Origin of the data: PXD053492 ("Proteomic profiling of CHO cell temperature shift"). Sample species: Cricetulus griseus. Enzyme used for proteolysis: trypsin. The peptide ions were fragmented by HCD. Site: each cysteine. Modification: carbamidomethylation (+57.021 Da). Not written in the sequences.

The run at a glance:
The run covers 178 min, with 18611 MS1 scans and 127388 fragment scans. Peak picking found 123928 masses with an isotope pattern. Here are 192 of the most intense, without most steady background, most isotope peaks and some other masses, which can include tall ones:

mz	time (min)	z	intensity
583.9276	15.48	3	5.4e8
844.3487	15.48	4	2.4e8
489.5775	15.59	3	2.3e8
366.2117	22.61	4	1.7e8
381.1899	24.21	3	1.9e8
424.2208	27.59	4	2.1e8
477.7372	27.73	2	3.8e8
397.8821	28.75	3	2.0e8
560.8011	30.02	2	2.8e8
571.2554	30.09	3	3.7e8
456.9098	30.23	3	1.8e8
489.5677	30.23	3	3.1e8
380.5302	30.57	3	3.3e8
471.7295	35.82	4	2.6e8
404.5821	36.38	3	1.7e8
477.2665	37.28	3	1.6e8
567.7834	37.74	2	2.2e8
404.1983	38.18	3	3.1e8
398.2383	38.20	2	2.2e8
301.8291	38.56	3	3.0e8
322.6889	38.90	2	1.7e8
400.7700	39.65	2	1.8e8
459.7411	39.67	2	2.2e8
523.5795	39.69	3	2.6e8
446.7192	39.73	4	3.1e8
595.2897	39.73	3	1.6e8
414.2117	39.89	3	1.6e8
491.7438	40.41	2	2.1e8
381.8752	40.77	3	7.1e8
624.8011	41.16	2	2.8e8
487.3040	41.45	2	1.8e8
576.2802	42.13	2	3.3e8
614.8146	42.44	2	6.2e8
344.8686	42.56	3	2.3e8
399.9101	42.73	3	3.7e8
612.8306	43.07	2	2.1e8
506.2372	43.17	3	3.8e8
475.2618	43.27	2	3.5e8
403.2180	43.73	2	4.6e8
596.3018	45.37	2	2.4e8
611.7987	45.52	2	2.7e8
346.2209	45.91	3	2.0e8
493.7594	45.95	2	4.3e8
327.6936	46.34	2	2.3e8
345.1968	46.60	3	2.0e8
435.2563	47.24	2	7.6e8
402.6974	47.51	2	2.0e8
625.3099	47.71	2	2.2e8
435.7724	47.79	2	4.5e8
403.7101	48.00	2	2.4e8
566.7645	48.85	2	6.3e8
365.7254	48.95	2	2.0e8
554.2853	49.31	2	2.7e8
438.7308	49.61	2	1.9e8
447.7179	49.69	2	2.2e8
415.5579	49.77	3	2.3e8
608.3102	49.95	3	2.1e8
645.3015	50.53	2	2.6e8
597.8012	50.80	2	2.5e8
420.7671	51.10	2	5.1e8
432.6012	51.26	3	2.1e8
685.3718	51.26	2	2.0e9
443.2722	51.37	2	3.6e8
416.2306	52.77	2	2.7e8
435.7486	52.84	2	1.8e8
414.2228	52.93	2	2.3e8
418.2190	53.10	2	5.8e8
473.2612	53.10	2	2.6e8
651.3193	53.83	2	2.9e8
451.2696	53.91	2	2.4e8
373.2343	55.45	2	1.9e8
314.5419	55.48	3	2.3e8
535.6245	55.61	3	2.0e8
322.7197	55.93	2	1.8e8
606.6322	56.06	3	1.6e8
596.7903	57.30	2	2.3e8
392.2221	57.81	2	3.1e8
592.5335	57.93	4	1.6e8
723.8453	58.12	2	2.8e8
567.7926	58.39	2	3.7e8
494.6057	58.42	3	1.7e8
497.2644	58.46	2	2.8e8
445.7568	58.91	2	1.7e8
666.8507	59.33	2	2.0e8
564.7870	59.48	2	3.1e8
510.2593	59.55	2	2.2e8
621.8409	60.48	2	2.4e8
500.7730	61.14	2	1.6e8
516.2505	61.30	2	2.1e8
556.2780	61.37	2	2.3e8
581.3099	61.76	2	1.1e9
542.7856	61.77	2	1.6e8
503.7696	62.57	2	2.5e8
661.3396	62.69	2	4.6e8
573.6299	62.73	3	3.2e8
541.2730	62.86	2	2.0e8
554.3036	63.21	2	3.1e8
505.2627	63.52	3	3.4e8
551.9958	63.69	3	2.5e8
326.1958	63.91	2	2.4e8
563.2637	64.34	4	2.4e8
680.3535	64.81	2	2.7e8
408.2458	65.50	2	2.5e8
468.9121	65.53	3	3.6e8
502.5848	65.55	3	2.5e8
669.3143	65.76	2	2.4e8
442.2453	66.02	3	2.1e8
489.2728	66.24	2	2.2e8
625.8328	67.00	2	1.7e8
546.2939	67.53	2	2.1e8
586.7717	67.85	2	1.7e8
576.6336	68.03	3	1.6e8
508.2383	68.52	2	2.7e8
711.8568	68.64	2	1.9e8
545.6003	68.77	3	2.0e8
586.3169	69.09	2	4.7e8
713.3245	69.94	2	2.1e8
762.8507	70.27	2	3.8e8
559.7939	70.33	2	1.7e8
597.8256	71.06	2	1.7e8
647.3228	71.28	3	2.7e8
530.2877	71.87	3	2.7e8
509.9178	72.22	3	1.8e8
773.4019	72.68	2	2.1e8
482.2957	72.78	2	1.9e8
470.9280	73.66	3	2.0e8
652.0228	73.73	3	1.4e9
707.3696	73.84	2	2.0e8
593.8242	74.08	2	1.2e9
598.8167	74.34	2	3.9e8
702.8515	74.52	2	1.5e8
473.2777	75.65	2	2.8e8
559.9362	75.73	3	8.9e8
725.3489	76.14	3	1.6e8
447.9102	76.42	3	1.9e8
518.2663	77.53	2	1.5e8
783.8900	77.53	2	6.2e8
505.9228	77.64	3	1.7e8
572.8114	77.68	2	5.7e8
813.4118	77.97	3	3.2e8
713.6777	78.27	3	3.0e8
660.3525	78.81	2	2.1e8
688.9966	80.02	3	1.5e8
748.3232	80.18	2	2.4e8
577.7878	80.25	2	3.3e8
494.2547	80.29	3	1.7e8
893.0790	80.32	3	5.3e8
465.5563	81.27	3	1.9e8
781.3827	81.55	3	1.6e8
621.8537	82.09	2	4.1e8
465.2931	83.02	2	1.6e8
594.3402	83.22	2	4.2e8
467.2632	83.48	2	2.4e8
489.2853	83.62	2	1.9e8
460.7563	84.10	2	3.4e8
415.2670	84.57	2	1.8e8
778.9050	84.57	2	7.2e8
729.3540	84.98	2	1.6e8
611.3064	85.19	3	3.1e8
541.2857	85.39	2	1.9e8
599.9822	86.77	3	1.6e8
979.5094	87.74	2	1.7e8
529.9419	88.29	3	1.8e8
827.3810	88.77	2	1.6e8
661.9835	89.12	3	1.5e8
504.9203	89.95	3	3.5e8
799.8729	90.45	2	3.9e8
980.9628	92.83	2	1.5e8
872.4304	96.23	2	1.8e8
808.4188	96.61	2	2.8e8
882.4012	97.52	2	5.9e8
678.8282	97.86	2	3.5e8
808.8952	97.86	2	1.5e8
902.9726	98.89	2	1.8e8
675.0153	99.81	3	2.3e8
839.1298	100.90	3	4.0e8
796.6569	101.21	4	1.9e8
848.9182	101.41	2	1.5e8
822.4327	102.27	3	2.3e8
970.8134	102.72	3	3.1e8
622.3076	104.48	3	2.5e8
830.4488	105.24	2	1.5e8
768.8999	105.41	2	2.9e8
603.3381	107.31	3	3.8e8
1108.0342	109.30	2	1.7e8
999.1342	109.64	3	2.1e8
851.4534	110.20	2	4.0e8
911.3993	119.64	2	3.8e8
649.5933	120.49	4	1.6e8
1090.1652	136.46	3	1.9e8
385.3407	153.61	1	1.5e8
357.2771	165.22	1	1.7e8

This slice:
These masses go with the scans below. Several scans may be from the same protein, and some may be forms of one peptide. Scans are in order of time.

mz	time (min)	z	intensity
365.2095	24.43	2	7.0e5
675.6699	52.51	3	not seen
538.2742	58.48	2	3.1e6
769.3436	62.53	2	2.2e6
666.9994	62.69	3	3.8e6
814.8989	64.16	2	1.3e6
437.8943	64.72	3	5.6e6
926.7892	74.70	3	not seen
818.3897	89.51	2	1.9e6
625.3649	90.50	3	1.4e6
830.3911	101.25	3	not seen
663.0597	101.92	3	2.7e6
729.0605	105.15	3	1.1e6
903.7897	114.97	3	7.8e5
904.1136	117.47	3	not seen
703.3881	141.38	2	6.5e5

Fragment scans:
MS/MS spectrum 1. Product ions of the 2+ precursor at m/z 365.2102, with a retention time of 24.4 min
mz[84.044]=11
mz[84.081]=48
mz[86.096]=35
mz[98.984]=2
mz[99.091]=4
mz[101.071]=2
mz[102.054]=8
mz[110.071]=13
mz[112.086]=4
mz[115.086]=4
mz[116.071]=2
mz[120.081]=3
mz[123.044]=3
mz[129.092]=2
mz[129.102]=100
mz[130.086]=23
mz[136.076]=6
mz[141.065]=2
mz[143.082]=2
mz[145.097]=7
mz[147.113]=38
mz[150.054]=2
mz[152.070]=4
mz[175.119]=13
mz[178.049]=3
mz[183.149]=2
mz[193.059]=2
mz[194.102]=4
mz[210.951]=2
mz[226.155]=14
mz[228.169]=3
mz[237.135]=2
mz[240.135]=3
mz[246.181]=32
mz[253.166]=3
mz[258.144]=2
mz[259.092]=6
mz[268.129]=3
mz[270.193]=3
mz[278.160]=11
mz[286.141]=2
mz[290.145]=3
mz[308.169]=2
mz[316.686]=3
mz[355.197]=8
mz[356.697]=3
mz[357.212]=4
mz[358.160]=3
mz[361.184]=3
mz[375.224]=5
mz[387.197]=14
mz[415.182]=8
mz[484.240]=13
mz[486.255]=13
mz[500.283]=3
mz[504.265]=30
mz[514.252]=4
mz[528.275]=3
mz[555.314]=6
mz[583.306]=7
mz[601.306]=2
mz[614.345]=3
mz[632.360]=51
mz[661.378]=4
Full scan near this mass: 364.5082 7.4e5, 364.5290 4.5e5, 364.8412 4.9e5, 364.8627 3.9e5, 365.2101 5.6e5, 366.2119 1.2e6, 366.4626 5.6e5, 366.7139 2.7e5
Candidate peptides: not identified

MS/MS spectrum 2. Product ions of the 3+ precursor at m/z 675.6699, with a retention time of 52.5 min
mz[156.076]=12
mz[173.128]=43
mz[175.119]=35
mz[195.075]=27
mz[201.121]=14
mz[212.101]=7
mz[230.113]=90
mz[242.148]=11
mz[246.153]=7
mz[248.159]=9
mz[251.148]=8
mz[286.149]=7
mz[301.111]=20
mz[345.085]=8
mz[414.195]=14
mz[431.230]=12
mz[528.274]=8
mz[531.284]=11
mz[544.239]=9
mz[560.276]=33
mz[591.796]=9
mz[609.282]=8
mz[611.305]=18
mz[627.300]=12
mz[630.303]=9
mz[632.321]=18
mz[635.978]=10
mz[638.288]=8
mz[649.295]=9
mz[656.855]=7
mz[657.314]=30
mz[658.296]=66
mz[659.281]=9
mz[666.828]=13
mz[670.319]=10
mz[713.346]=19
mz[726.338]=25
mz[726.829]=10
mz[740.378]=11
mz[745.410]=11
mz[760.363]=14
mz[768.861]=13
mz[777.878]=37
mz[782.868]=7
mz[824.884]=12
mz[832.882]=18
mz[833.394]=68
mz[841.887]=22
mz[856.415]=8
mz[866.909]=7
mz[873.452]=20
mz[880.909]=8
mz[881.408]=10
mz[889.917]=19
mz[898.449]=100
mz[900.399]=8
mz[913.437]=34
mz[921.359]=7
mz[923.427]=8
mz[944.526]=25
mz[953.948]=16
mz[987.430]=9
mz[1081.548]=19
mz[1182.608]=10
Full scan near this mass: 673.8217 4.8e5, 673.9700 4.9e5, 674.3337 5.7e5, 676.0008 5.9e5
Candidate peptides:
1. TQLQENETHAQLTNLER (confident, 99%)
Source protein: Putative intraflagellar transport protein 74 like protein (H671_2g6216, A0A061IIB2)
Peak labels:
175.119	y1
212.101	b2-H2O
230.113	b2
286.149	y2-H2O
531.284	y4
713.346	y12 2+
745.410	y6
768.861	y13-H2O 2+
777.878	y13 2+
833.394	y14-NH3 2+
898.449	y15 2+
944.526	y8
953.948	y16-NH3 2+
1182.608	y10

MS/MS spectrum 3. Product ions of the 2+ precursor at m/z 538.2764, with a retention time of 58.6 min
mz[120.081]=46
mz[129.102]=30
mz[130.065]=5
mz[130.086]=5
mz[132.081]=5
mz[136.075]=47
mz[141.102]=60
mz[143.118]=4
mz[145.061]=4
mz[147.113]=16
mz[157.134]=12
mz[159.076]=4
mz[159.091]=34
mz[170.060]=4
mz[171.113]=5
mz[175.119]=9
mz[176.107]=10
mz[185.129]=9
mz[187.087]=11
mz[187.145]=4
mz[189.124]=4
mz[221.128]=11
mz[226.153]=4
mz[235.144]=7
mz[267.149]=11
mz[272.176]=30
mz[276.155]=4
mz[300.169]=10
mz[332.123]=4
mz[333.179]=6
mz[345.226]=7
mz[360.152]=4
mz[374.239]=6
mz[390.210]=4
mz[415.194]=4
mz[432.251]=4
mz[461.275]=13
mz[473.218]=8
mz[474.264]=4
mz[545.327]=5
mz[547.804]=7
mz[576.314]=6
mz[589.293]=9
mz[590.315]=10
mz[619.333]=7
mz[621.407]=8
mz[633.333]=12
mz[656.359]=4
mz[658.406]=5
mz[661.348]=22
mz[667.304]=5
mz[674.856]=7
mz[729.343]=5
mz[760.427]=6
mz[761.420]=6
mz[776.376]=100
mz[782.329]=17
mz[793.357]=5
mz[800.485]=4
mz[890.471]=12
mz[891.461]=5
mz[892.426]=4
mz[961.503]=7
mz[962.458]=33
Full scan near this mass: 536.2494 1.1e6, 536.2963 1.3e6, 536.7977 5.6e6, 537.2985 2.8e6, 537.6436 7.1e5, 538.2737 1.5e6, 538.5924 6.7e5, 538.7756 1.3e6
Candidate peptides:
1. IWDAESGGLK (probable, 90%)
Source protein: Ribosome biogenesis protein WDR12 (Wdr12, G3GYV4)
Peak labels:
129.102	y1-H2O
130.086	y1-NH3
147.113	y1
159.091	immonium W
272.176	a2
300.169	b2
374.239	y4
415.194	b3
461.275	y5
473.218	y9-NH3 2+
590.315	y6
661.348	y7
776.376	y8
962.458	y9

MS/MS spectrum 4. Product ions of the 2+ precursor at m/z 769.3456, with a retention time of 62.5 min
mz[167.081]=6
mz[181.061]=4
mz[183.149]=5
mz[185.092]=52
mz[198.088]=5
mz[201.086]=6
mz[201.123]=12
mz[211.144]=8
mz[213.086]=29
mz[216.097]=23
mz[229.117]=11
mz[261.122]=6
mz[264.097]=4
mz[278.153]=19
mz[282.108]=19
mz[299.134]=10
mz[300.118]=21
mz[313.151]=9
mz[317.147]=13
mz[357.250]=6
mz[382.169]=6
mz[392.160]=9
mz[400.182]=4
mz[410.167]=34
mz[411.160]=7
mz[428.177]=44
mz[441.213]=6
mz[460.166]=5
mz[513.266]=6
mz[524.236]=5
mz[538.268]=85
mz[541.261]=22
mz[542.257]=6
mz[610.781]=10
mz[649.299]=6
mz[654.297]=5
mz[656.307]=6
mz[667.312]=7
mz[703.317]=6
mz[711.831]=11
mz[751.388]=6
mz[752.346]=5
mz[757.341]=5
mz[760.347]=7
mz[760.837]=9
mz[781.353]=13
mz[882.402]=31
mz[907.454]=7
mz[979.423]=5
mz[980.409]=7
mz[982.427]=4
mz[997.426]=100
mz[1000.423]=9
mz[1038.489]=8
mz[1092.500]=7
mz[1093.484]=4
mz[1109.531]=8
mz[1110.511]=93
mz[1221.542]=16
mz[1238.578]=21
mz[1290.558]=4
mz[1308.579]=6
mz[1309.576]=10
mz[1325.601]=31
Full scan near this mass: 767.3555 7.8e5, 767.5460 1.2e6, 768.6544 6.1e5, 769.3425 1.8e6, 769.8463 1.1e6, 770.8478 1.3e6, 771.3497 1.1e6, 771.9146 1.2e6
Candidate peptides:
1. DPSQIDTNEPYMK (confident, 99%)
Source protein: Eukaryotic translation initiation factor 3 subunit I (Eif3i, A0A8C2MPX7)
Peak labels:
185.092	a2
198.088	internal SQ-H2O
201.123	internal ID-CO
213.086	b2
216.097	internal SQ
229.117	internal ID
261.122	internal PY
278.153	y2
282.108	b3-H2O
300.118	b3
313.151	internal PSQ
392.160	internal PYM
400.182	a4
410.167	b4-H2O
428.177	b4
441.213	y3
460.166	internal DTNE
513.266	a5
524.236	b5-NH3
538.268	y4
541.261	b5
610.781	y10-H2O 2+
649.299	y5-H2O
654.297	y11-H2O 2+
667.312	y5
703.317	y12-NH3 2+
711.831	y12 2+
757.341	b7
760.837	parent-NH3 2+
781.353	y6
882.402	y7
979.423	y8-H2O
980.409	y8-NH3
997.426	y8
1000.423	b9
1092.500	y9-H2O
1093.484	y9-NH3
1110.511	y9
1221.542	y10-NH3
1238.578	y10
1308.579	y11-NH3
1325.601	y11

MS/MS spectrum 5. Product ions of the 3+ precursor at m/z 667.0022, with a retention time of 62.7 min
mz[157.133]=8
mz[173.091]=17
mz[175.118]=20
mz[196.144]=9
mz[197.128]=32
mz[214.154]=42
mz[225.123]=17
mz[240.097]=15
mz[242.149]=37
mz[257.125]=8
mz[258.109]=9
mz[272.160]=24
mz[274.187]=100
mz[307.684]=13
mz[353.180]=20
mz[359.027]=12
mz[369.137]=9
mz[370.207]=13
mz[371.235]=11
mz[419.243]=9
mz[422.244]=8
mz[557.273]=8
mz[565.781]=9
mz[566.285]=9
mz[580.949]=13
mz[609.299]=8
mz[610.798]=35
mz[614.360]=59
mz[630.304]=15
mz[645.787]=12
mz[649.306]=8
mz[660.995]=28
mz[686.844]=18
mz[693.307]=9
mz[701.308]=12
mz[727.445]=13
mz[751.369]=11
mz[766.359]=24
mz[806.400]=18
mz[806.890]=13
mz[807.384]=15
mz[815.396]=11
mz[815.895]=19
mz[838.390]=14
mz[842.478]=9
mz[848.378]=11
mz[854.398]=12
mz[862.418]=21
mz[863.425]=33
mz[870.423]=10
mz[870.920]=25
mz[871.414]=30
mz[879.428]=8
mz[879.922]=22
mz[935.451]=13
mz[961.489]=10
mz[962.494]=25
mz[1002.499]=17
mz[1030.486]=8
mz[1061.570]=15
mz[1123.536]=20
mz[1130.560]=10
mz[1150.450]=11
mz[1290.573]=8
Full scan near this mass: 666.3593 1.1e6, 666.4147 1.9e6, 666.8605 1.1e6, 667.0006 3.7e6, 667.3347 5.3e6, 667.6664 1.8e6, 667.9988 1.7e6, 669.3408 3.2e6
Candidate peptides:
1. QIQQELEQCDIPKDVR (confident, 99%)
Source protein: RNA-binding protein NOB1 (A0A8C2LNC0)
Peak labels:
175.118	y1
214.154	a2
225.123	b2-NH3
240.097	internal QE-H2O
242.149	b2
257.125	internal QQ
258.109	internal QE
274.187	y2
307.684	y5 2+
353.180	b3-NH3
370.207	b3
557.273	y9-NH3 2+
565.781	y9 2+
566.285	y9 2+ iso1
609.299	b5-H2O
614.360	y5
630.304	y10 2+
660.995	parent-H2O 3+
686.844	y11 2+
727.445	y6
751.369	y12 2+
806.890	y13-NH3 2+
815.396	y13 2+
815.895	y13 2+ iso1
842.478	y7
854.398	b14-H2O 2+
870.423	y14-H2O 2+
870.920	y14-NH3 2+
871.414	y14-NH3 2+ iso1
879.428	y14 2+
1002.499	y8
1130.560	y9

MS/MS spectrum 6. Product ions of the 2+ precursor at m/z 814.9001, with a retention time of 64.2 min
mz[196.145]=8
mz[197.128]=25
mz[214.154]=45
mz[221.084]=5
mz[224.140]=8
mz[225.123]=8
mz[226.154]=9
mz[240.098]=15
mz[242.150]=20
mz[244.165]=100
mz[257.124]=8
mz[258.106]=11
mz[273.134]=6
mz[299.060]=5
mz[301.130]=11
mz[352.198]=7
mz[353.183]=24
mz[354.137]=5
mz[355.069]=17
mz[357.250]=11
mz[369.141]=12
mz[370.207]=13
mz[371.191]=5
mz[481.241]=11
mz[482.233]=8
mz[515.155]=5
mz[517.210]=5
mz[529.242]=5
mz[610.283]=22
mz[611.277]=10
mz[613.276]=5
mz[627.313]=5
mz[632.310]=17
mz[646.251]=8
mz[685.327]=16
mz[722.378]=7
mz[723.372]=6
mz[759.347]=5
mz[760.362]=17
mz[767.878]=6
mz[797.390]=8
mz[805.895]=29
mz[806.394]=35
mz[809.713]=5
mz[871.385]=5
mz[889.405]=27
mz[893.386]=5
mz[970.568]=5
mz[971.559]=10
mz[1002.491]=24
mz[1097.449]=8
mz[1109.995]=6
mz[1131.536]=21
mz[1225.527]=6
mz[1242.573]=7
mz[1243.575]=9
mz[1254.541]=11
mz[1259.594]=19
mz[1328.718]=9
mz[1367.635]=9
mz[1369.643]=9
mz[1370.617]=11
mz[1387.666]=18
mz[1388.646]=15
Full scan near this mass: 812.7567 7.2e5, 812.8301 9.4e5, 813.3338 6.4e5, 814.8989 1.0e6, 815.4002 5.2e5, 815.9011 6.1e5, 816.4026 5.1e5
Compared with scan 5, the neutral mass is about 370.20 Da lighter. Shared peaks include that scan's b2 and b3. Shifted by that mass: that scan's y5 to 244.165 (y2 here), y6 to 357.250 (y3 here), y8 to 632.310 (y5 here), y9 to 760.362 (y6 here).
Candidate peptides:
1. QIQQELEQCDIPK (confident, 99%)
Source protein: RNA-binding protein NOB1 (A0A8C2LNC0)
Peak labels:
214.154	a2
224.140	b2-H2O
225.123	b2-NH3
226.154	y2-H2O
240.098	internal QE-H2O
242.150	b2
244.165	y2
257.124	internal QQ
258.106	internal QE
352.198	b3-H2O
353.183	b3-NH3
357.250	y3
370.207	b3
371.191	internal QEL
481.241	b4-NH3
517.210	internal QCDI
610.283	b5-NH3
627.313	b5
632.310	y5
685.327	y11-H2O 2+
722.378	b6-H2O
723.372	b6-NH3
760.362	y6
805.895	parent-H2O 2+
806.394	parent-NH3 2+
889.405	y7
1002.491	y8
1131.536	y9
1242.573	y10-NH3
1243.575	y10-NH3 iso1
1254.541	b10-H2O
1259.594	y10
1367.635	b11-H2O
1369.643	y11-H2O
1370.617	y11-NH3
1387.666	y11

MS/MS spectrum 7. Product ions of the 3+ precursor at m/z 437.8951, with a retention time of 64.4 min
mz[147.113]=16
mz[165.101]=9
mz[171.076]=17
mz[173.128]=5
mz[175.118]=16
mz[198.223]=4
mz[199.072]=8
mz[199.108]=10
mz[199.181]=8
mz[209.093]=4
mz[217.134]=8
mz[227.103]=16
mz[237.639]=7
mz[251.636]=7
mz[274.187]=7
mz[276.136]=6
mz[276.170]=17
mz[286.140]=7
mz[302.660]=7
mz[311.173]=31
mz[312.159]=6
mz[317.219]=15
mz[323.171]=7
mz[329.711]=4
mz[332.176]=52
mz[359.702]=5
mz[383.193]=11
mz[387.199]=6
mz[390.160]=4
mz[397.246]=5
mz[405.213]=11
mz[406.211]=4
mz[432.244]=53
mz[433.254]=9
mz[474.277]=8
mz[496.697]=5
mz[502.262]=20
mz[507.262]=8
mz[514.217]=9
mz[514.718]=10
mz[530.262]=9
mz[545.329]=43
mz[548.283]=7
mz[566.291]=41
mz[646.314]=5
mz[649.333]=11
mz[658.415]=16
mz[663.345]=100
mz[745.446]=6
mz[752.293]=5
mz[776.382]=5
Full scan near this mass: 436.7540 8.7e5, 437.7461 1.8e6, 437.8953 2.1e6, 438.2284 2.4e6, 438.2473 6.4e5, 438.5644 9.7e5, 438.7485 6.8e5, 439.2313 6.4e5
Candidate peptides:
1. FKEPFPEYVR (confident, 99%)
Source protein: RNA-binding protein NOB1 (A0A8C2LNC0)
Peak labels:
175.118	y1
199.108	internal EP-CO
209.093	internal EP-H2O
227.103	internal EP
251.636	b4 2+
274.187	y2
276.170	b2
323.171	y5-H2O 2+
332.176	y5 2+
387.199	b3-H2O
405.213	b3
502.262	b4
548.283	y4-H2O
566.291	y4
646.314	y5-NH3
649.333	b5
663.345	y5
Probable second peptide in the scan: ESILDGLK (2+), giving y1 147.113, y3 317.219, y4 432.244, y5 545.329, y6 658.415, y7 745.446

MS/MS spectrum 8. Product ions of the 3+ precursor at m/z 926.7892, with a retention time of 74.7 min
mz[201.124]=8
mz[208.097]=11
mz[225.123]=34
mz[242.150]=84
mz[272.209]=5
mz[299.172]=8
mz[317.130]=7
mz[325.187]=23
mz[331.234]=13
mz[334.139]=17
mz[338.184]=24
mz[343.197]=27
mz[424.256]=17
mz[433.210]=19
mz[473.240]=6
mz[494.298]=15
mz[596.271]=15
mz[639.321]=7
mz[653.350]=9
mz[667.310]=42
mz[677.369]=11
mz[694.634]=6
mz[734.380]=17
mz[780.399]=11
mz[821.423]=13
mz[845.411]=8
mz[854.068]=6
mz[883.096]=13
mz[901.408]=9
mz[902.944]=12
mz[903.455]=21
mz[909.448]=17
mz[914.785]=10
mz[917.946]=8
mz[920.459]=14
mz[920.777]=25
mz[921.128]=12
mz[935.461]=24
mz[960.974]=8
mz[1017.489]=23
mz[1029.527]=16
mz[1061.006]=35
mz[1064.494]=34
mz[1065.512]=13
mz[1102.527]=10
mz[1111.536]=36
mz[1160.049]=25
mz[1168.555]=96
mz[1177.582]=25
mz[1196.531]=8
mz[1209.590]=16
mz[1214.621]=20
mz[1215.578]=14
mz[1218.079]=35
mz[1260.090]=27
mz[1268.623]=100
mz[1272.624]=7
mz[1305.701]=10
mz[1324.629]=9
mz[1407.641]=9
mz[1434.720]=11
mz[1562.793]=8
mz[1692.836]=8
Candidate peptides:
1. LQTVNTSNDLEQEKLENSGPLEYR as its M+1 isotope (confident, 99%)
Source protein: EH domain binding protein 1 (A0A8C2N4I8)
Peak labels:
201.124	internal TV
225.123	b2-NH3
242.150	b2
325.187	b3-H2O
338.184	y2
343.197	b3
424.256	b4-H2O
653.350	y11 2+
677.369	y5
734.380	y6
821.423	y7
902.944	y15 2+
920.459	parent-H2O 3+
920.777	parent-NH3 3+
935.461	y8
1017.489	y17 2+
1061.006	y18 2+
1064.494	y9
1102.527	y19-H2O 2+
1111.536	y19 2+
1160.049	y20-NH3 2+
1168.555	y20 2+
1177.582	y10
1209.590	y21-NH3 2+
1215.578	b11
1218.079	y21 2+
1260.090	y22-NH3 2+
1268.623	y22 2+
1305.701	y11
1434.720	y12
1562.793	y13

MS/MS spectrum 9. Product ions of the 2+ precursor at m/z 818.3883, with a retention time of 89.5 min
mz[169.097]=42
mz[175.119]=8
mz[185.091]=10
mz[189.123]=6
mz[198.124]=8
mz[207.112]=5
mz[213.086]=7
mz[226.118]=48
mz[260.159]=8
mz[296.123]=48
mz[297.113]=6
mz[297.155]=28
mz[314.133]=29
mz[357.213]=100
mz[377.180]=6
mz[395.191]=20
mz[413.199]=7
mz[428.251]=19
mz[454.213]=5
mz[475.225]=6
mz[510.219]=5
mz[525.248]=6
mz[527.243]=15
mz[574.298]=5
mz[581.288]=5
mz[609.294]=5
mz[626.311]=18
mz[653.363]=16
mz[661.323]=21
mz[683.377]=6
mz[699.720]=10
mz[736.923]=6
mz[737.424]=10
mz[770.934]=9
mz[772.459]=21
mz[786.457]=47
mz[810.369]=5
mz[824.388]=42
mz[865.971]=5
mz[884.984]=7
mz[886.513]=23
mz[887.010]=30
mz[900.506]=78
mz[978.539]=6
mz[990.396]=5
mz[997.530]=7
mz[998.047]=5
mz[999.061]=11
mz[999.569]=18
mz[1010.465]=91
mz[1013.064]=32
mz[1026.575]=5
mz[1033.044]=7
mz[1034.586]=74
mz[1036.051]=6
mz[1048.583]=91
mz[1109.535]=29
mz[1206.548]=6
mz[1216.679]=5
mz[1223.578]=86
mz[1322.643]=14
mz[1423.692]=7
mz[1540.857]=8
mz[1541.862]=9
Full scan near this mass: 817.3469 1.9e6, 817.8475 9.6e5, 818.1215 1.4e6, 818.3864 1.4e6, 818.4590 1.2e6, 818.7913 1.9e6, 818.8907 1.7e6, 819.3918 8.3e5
Candidate peptides:
1. DPTVNVWYSVNGER (confident, 99%)
Source protein: Eukaryotic translation initiation factor 3 subunit I (Eif3i, A0A8C2MPX7)
Peak labels:
175.119	y1
185.091	a2
213.086	b2
296.123	b3-H2O
314.133	b3
395.191	b4-H2O
413.199	b4
475.225	y4
510.219	b5-NH3
527.243	b5
574.298	y5
626.311	b6
661.323	y6
824.388	y7
1010.465	y8
1109.535	y9
1206.548	y10-NH3
1223.578	y10
1322.643	y11
1423.692	y12

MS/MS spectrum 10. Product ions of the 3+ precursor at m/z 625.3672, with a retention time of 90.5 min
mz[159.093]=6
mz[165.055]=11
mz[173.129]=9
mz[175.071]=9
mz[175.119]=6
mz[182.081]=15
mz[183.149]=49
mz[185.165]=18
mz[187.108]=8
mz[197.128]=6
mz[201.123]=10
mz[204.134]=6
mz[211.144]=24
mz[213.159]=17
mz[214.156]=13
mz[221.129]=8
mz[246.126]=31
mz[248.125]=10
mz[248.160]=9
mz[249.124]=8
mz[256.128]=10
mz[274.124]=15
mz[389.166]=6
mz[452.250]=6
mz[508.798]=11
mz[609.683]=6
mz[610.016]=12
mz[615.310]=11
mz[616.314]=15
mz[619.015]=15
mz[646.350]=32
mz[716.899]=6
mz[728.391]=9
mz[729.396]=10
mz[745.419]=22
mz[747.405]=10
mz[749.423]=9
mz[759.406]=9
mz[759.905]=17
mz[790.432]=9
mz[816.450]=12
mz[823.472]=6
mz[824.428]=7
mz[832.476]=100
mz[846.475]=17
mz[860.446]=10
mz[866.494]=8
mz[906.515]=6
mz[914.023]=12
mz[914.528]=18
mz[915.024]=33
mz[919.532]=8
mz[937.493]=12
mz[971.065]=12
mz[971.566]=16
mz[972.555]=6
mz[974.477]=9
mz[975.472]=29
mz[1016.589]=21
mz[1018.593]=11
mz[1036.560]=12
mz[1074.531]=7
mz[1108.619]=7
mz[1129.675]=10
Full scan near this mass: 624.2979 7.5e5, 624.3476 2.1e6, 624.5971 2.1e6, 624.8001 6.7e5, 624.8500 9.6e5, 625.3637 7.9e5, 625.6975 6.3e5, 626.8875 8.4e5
Candidate peptides:
1. PIPRPGEVLGLVGTNGIGK (probable, 90%)
Source protein: ATP-binding cassette sub-family E member 1 (H671_3g9711, A0A061I9K1)
Peak labels:
183.149	a2
187.108	y2-NH3
204.134	y2
211.144	b2
508.798	b10 2+
646.350	y7
728.391	y8-NH3
729.396	b7-H2O
745.419	y8
747.405	b7
823.472	y17-H2O 2+
832.476	y17 2+
846.475	b8
1016.589	b10
1129.675	b11

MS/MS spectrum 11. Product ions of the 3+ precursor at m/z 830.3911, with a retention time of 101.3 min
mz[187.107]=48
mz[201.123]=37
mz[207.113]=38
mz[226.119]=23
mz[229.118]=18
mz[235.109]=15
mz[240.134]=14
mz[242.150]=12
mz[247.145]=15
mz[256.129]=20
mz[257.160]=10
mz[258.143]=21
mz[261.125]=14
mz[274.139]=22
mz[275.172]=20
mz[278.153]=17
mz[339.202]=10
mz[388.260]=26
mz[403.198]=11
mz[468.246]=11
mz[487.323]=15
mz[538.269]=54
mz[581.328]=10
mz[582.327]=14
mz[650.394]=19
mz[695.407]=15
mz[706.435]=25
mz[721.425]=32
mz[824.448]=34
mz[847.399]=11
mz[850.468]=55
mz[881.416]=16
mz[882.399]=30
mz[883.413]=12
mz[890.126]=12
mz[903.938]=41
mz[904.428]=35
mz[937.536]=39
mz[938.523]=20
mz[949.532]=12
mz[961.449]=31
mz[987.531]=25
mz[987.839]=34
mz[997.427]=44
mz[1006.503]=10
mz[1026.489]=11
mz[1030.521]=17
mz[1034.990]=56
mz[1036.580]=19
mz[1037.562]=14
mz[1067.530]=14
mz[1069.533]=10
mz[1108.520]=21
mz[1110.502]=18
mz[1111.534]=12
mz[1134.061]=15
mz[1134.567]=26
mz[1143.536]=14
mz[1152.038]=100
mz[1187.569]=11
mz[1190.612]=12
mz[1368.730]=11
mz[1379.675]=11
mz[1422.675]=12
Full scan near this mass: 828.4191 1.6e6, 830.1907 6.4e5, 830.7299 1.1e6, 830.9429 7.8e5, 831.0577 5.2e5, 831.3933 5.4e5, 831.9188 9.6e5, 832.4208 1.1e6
Against scan 4, the neutral mass is about 951.47 Da heavier. Shared peaks include scan 4's y2, y4, y7, y8 and y9. Moved by the same mass: scan 4's b4 to 1379.675 (b12 here).
Candidate peptides:
1. SVSFFDLRDPSQIDTNEPYMK (confident, 99%)
Source protein: Eukaryotic translation initiation factor 3 subunit I (Eif3i, A0A8C2MPX7)
Peak labels:
187.107	b2
201.123	internal DL-CO
207.113	internal SF-CO
229.118	internal DL
235.109	internal SF
242.150	internal QI
256.129	b3-H2O
261.125	y2-NH3
274.139	b3
278.153	y2
403.198	b4-H2O
538.269	y4
847.399	y14 2+
882.399	y7
903.938	y15 2+
961.449	y16 2+
997.427	y8
1034.990	y17 2+
1067.530	b9
1108.520	y18 2+
1110.502	y9
1143.536	y19-NH3 2+
1152.038	y19 2+
1379.675	b12
1422.675	y12

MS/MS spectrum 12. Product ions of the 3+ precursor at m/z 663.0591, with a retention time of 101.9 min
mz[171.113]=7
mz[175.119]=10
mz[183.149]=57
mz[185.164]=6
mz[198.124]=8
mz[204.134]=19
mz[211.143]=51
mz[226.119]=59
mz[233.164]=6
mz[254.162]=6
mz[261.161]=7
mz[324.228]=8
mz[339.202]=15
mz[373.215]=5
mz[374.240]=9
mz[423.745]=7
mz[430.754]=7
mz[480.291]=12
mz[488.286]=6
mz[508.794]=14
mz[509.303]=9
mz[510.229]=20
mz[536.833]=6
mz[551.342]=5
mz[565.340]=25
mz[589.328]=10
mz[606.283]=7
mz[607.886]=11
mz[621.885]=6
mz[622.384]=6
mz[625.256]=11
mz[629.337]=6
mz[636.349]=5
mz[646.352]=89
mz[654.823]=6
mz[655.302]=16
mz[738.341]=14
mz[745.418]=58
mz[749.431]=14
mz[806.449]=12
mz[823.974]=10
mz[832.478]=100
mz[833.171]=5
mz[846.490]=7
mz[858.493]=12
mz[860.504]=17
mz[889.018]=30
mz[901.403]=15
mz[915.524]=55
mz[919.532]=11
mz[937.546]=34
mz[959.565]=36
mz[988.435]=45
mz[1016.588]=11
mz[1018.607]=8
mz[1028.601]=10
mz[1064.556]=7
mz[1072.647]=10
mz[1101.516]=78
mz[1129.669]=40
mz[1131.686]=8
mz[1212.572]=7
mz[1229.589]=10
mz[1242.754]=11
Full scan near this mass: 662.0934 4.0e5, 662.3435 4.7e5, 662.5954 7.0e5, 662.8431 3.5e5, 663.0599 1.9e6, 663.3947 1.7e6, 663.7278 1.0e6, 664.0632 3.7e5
Relative to scan 10, the neutral mass is about 113.08 Da heavier. Shared peaks include scan 10's y2, y7, y8 and y17 2+. Shifted by that mass, divided by the ion's charge: that scan's b2 to 324.228 (b3 here), b8 to 959.565 (b9 here), b10 to 1129.669 (b11 here), b10 2+ to 565.340 (b11 2+ here), b11 to 1242.754 (b12 here).
Candidate peptides:
1. LPIPRPGEVLGLVGTNGIGK (confident, 99%)
Source protein: ATP-binding cassette sub-family E member 1 (H671_3g9711, A0A061I9K1)
Peak labels:
171.113	internal LG
183.149	a2
204.134	y2
211.143	b2
254.162	internal PR
324.228	b3
373.215	y8 2+
374.240	y4
430.754	b8 2+
480.291	b9 2+
488.286	y5
536.833	b10 2+
565.340	b11 2+
589.328	y6
621.885	b12 2+
622.384	b12 2+ iso1
629.337	y7-NH3
636.349	internal PRPGEV
646.352	y7
745.418	y8
823.974	y17-NH3 2+
832.478	y17 2+
858.493	y9
860.504	b8
889.018	y18 2+
915.524	y10
937.546	y19 2+
959.565	b9
1028.601	y11
1072.647	b10
1129.669	b11
1242.754	b12

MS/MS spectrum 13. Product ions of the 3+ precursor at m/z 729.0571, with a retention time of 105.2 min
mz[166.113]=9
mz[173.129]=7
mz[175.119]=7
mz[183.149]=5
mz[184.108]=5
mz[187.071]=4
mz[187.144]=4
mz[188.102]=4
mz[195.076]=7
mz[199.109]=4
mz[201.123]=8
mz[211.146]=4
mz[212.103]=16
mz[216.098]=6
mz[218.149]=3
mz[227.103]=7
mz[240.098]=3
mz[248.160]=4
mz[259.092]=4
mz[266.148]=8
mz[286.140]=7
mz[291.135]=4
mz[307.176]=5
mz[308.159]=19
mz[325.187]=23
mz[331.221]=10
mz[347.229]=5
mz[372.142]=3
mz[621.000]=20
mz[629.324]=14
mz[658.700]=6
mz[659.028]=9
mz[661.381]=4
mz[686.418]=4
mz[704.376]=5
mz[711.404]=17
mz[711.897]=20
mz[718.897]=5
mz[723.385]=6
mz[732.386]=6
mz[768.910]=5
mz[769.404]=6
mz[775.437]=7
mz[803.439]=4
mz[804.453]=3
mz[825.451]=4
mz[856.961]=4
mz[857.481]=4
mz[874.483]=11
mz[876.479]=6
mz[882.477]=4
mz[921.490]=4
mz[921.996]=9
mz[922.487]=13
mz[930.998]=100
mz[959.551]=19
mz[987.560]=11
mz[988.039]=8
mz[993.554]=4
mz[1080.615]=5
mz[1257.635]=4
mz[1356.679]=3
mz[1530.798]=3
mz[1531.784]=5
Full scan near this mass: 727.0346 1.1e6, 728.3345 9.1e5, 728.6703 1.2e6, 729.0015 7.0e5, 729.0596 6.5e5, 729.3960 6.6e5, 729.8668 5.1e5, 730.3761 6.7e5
Candidate peptides:
1. NPLPNIDHELQELLIDRR (probable, 90%)
Source protein: RNA-binding protein NOB1 (A0A8C2LNC0)
Peak labels:
166.113	y2 2+
175.119	y1
183.149	internal PL-CO
184.108	a2
195.076	b2-NH3
211.146	internal PL
212.103	b2
307.176	b3-H2O
308.159	b3-NH3
325.187	b3
331.221	y2
621.000	y15 3+
658.700	y16 3+
711.404	y11 2+
723.385	parent-NH3 3+
768.910	y12 2+
825.451	y13 2+
882.477	y14 2+
921.996	y15-H2O 2+
922.487	y15-NH3 2+
930.998	y15 2+

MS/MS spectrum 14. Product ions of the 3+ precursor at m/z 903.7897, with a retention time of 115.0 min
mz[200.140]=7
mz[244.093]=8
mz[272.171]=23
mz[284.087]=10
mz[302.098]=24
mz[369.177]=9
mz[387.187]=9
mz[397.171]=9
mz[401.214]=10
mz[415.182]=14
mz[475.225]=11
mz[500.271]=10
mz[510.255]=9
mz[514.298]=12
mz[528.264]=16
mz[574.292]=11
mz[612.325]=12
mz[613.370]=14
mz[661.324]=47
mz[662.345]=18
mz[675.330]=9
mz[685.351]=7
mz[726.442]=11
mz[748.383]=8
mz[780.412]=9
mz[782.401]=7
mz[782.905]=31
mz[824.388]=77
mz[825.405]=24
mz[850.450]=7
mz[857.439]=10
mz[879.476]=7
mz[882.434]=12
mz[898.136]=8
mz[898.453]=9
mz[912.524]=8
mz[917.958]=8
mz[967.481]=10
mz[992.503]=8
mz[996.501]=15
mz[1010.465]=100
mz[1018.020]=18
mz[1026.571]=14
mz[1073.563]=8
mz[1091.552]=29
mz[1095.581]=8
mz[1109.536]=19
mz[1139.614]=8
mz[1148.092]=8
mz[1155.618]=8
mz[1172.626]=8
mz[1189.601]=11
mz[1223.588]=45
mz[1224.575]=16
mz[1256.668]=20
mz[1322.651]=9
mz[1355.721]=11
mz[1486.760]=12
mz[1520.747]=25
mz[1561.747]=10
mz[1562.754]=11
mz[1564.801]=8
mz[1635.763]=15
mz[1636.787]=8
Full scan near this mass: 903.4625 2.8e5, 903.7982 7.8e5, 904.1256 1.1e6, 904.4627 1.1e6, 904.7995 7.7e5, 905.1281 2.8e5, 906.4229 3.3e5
Compared with scan 9, this peptide measures about 1073.59 Da heavier. The peaks in common include scan 9's y4, y5, y6, y7, y8, y9, y10 and y11. Shifted by that mass: scan 9's b4 to 1486.760 (b14 here).
Candidate peptides:
1. EGDLLFTVAKDPTVNVWYSVNGER (confident, 99%)
Source protein: Eukaryotic translation initiation factor 3 subunit I (Eif3i, A0A8C2MPX7)
Peak labels:
200.140	internal AK
284.087	b3-H2O
302.098	b3
387.187	a4
397.171	b4-H2O
415.182	b4
475.225	y4
500.271	a5
510.255	b5-H2O
528.264	b5
574.292	y5
661.324	y6
675.330	b6
685.351	b13-H2O 2+
824.388	y7
850.450	b16 2+
857.439	b8-H2O
882.434	y15 2+
917.958	y16 2+
967.481	y17 2+
1010.465	y8
1018.020	y18 2+
1091.552	y19 2+
1109.536	y9
1148.092	y20 2+
1189.601	b11
1223.588	y10
1322.651	y11
1486.760	b14
1520.747	y13
1635.763	y14

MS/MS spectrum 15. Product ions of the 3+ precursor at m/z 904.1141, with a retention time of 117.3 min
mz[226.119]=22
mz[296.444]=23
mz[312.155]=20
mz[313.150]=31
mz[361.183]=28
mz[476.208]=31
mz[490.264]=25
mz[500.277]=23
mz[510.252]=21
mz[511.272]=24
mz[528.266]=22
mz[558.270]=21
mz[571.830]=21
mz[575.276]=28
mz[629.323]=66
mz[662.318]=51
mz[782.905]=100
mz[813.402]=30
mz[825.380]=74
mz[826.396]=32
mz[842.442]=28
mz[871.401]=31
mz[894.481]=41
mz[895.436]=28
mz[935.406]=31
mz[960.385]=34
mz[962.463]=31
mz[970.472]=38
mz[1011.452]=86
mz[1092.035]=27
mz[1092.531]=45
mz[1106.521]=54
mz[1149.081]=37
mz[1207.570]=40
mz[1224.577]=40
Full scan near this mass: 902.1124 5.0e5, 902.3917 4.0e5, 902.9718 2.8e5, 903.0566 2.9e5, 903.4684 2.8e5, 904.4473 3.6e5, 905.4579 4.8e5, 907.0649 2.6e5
Compared with scan 14, the neutral mass is about 0.97 Da heavier. Recurring here: that scan's b5. Moved by the same mass: that scan's y4 to 476.208, y5 to 575.276, y7 to 825.380, y8 to 1011.452, y10 to 1224.577.
Candidate peptides:
1. EGDLLFTVAKDPTVNVWYSVN(deam)GER (probable, 90%)
Source protein: Eukaryotic translation initiation factor 3 subunit I (Eif3i, A0A8C2MPX7)
Peak labels:
361.183	y3
476.208	y4
510.252	b5-H2O
528.266	b5
575.276	y5
662.318	y6
825.380	y7
1011.452	y8
1092.035	y19 2+
1092.531	y9-H2O
1224.577	y10

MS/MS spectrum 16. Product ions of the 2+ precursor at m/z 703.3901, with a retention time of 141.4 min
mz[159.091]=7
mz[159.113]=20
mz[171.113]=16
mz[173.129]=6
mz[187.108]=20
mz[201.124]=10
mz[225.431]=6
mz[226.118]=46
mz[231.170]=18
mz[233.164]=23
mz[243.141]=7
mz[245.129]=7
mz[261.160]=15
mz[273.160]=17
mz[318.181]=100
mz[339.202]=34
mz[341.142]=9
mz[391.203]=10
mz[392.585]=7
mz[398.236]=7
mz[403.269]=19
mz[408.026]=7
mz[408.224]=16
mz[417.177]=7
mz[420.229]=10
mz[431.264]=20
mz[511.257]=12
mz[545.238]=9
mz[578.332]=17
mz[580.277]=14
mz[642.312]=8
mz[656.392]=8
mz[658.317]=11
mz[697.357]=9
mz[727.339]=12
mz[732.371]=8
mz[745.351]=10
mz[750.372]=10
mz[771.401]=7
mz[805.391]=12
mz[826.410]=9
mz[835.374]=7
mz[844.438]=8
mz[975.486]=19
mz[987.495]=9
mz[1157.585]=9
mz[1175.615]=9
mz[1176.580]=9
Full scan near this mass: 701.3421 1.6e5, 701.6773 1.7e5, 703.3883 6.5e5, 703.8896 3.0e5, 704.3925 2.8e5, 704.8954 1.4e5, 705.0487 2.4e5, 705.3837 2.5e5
Candidate peptides:
1. GIFIFGDPQLSVI (confident, 99%)
Source protein: Sphingosine-1-phosphate lyase 1 (Sgpl1, A0A9J7F126)
Peak labels:
171.113	b2
231.170	y2
318.181	b3
339.202	internal PQL
341.142	internal DPQ
403.269	a4
408.224	internal FIF
417.177	internal FGDP
431.264	b4
578.332	b5
656.392	y6
732.371	b7-H2O
750.372	b7
975.486	b9
1157.585	b11-H2O
1175.615	b11

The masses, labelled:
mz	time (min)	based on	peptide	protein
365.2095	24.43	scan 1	unlabelled	-
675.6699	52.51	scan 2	TQLQENETHAQLTNLER	Putative intraflagellar transport protein 74 like protein (A0A061IIB2)
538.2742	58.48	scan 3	IWDAESGGLK	Wdr12
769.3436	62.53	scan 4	DPSQIDTNEPYMK	Eif3i
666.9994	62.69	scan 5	QIQQELEQCDIPKDVR	RNA-binding protein NOB1 (A0A8C2LNC0)
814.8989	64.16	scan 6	QIQQELEQCDIPK	RNA-binding protein NOB1 (A0A8C2LNC0)
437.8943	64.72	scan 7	FKEPFPEYVR	RNA-binding protein NOB1 (A0A8C2LNC0)
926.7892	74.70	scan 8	LQTVNTSNDLEQEKLENSGPLEYR as its M+1 isotope	EH domain binding protein 1 (A0A8C2N4I8)
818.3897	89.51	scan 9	DPTVNVWYSVNGER	Eif3i
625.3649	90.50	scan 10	PIPRPGEVLGLVGTNGIGK	ATP-binding cassette sub-family E member 1 (A0A061I9K1)
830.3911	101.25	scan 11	SVSFFDLRDPSQIDTNEPYMK	Eif3i
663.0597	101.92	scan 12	LPIPRPGEVLGLVGTNGIGK	ATP-binding cassette sub-family E member 1 (A0A061I9K1)
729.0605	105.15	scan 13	NPLPNIDHELQELLIDRR	RNA-binding protein NOB1 (A0A8C2LNC0)
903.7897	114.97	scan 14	EGDLLFTVAKDPTVNVWYSVNGER	Eif3i
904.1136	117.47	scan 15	EGDLLFTVAKDPTVNVWYSVN(deam)GER	Eif3i
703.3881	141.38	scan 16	GIFIFGDPQLSVI	Sgpl1

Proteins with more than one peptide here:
- Scans 4, 9, 11, 14 and 15: 4 peptides of Eukaryotic translation initiation factor 3 subunit I (Eif3i, A0A8C2MPX7). These scans cover residues 30-53 and 130-150 of its 334 residues.
- Scans 5, 6, 7 and 13: 4 peptides of RNA-binding protein NOB1 (A0A8C2LNC0). These scans cover residues 64-73, 172-189 and 215-230 of its 425 residues.
- Scans 10 and 12: 2 peptides of ATP-binding cassette sub-family E member 1 (H671_3g9711, A0A061I9K1). These scans cover residues 152-171 of its 654 residues.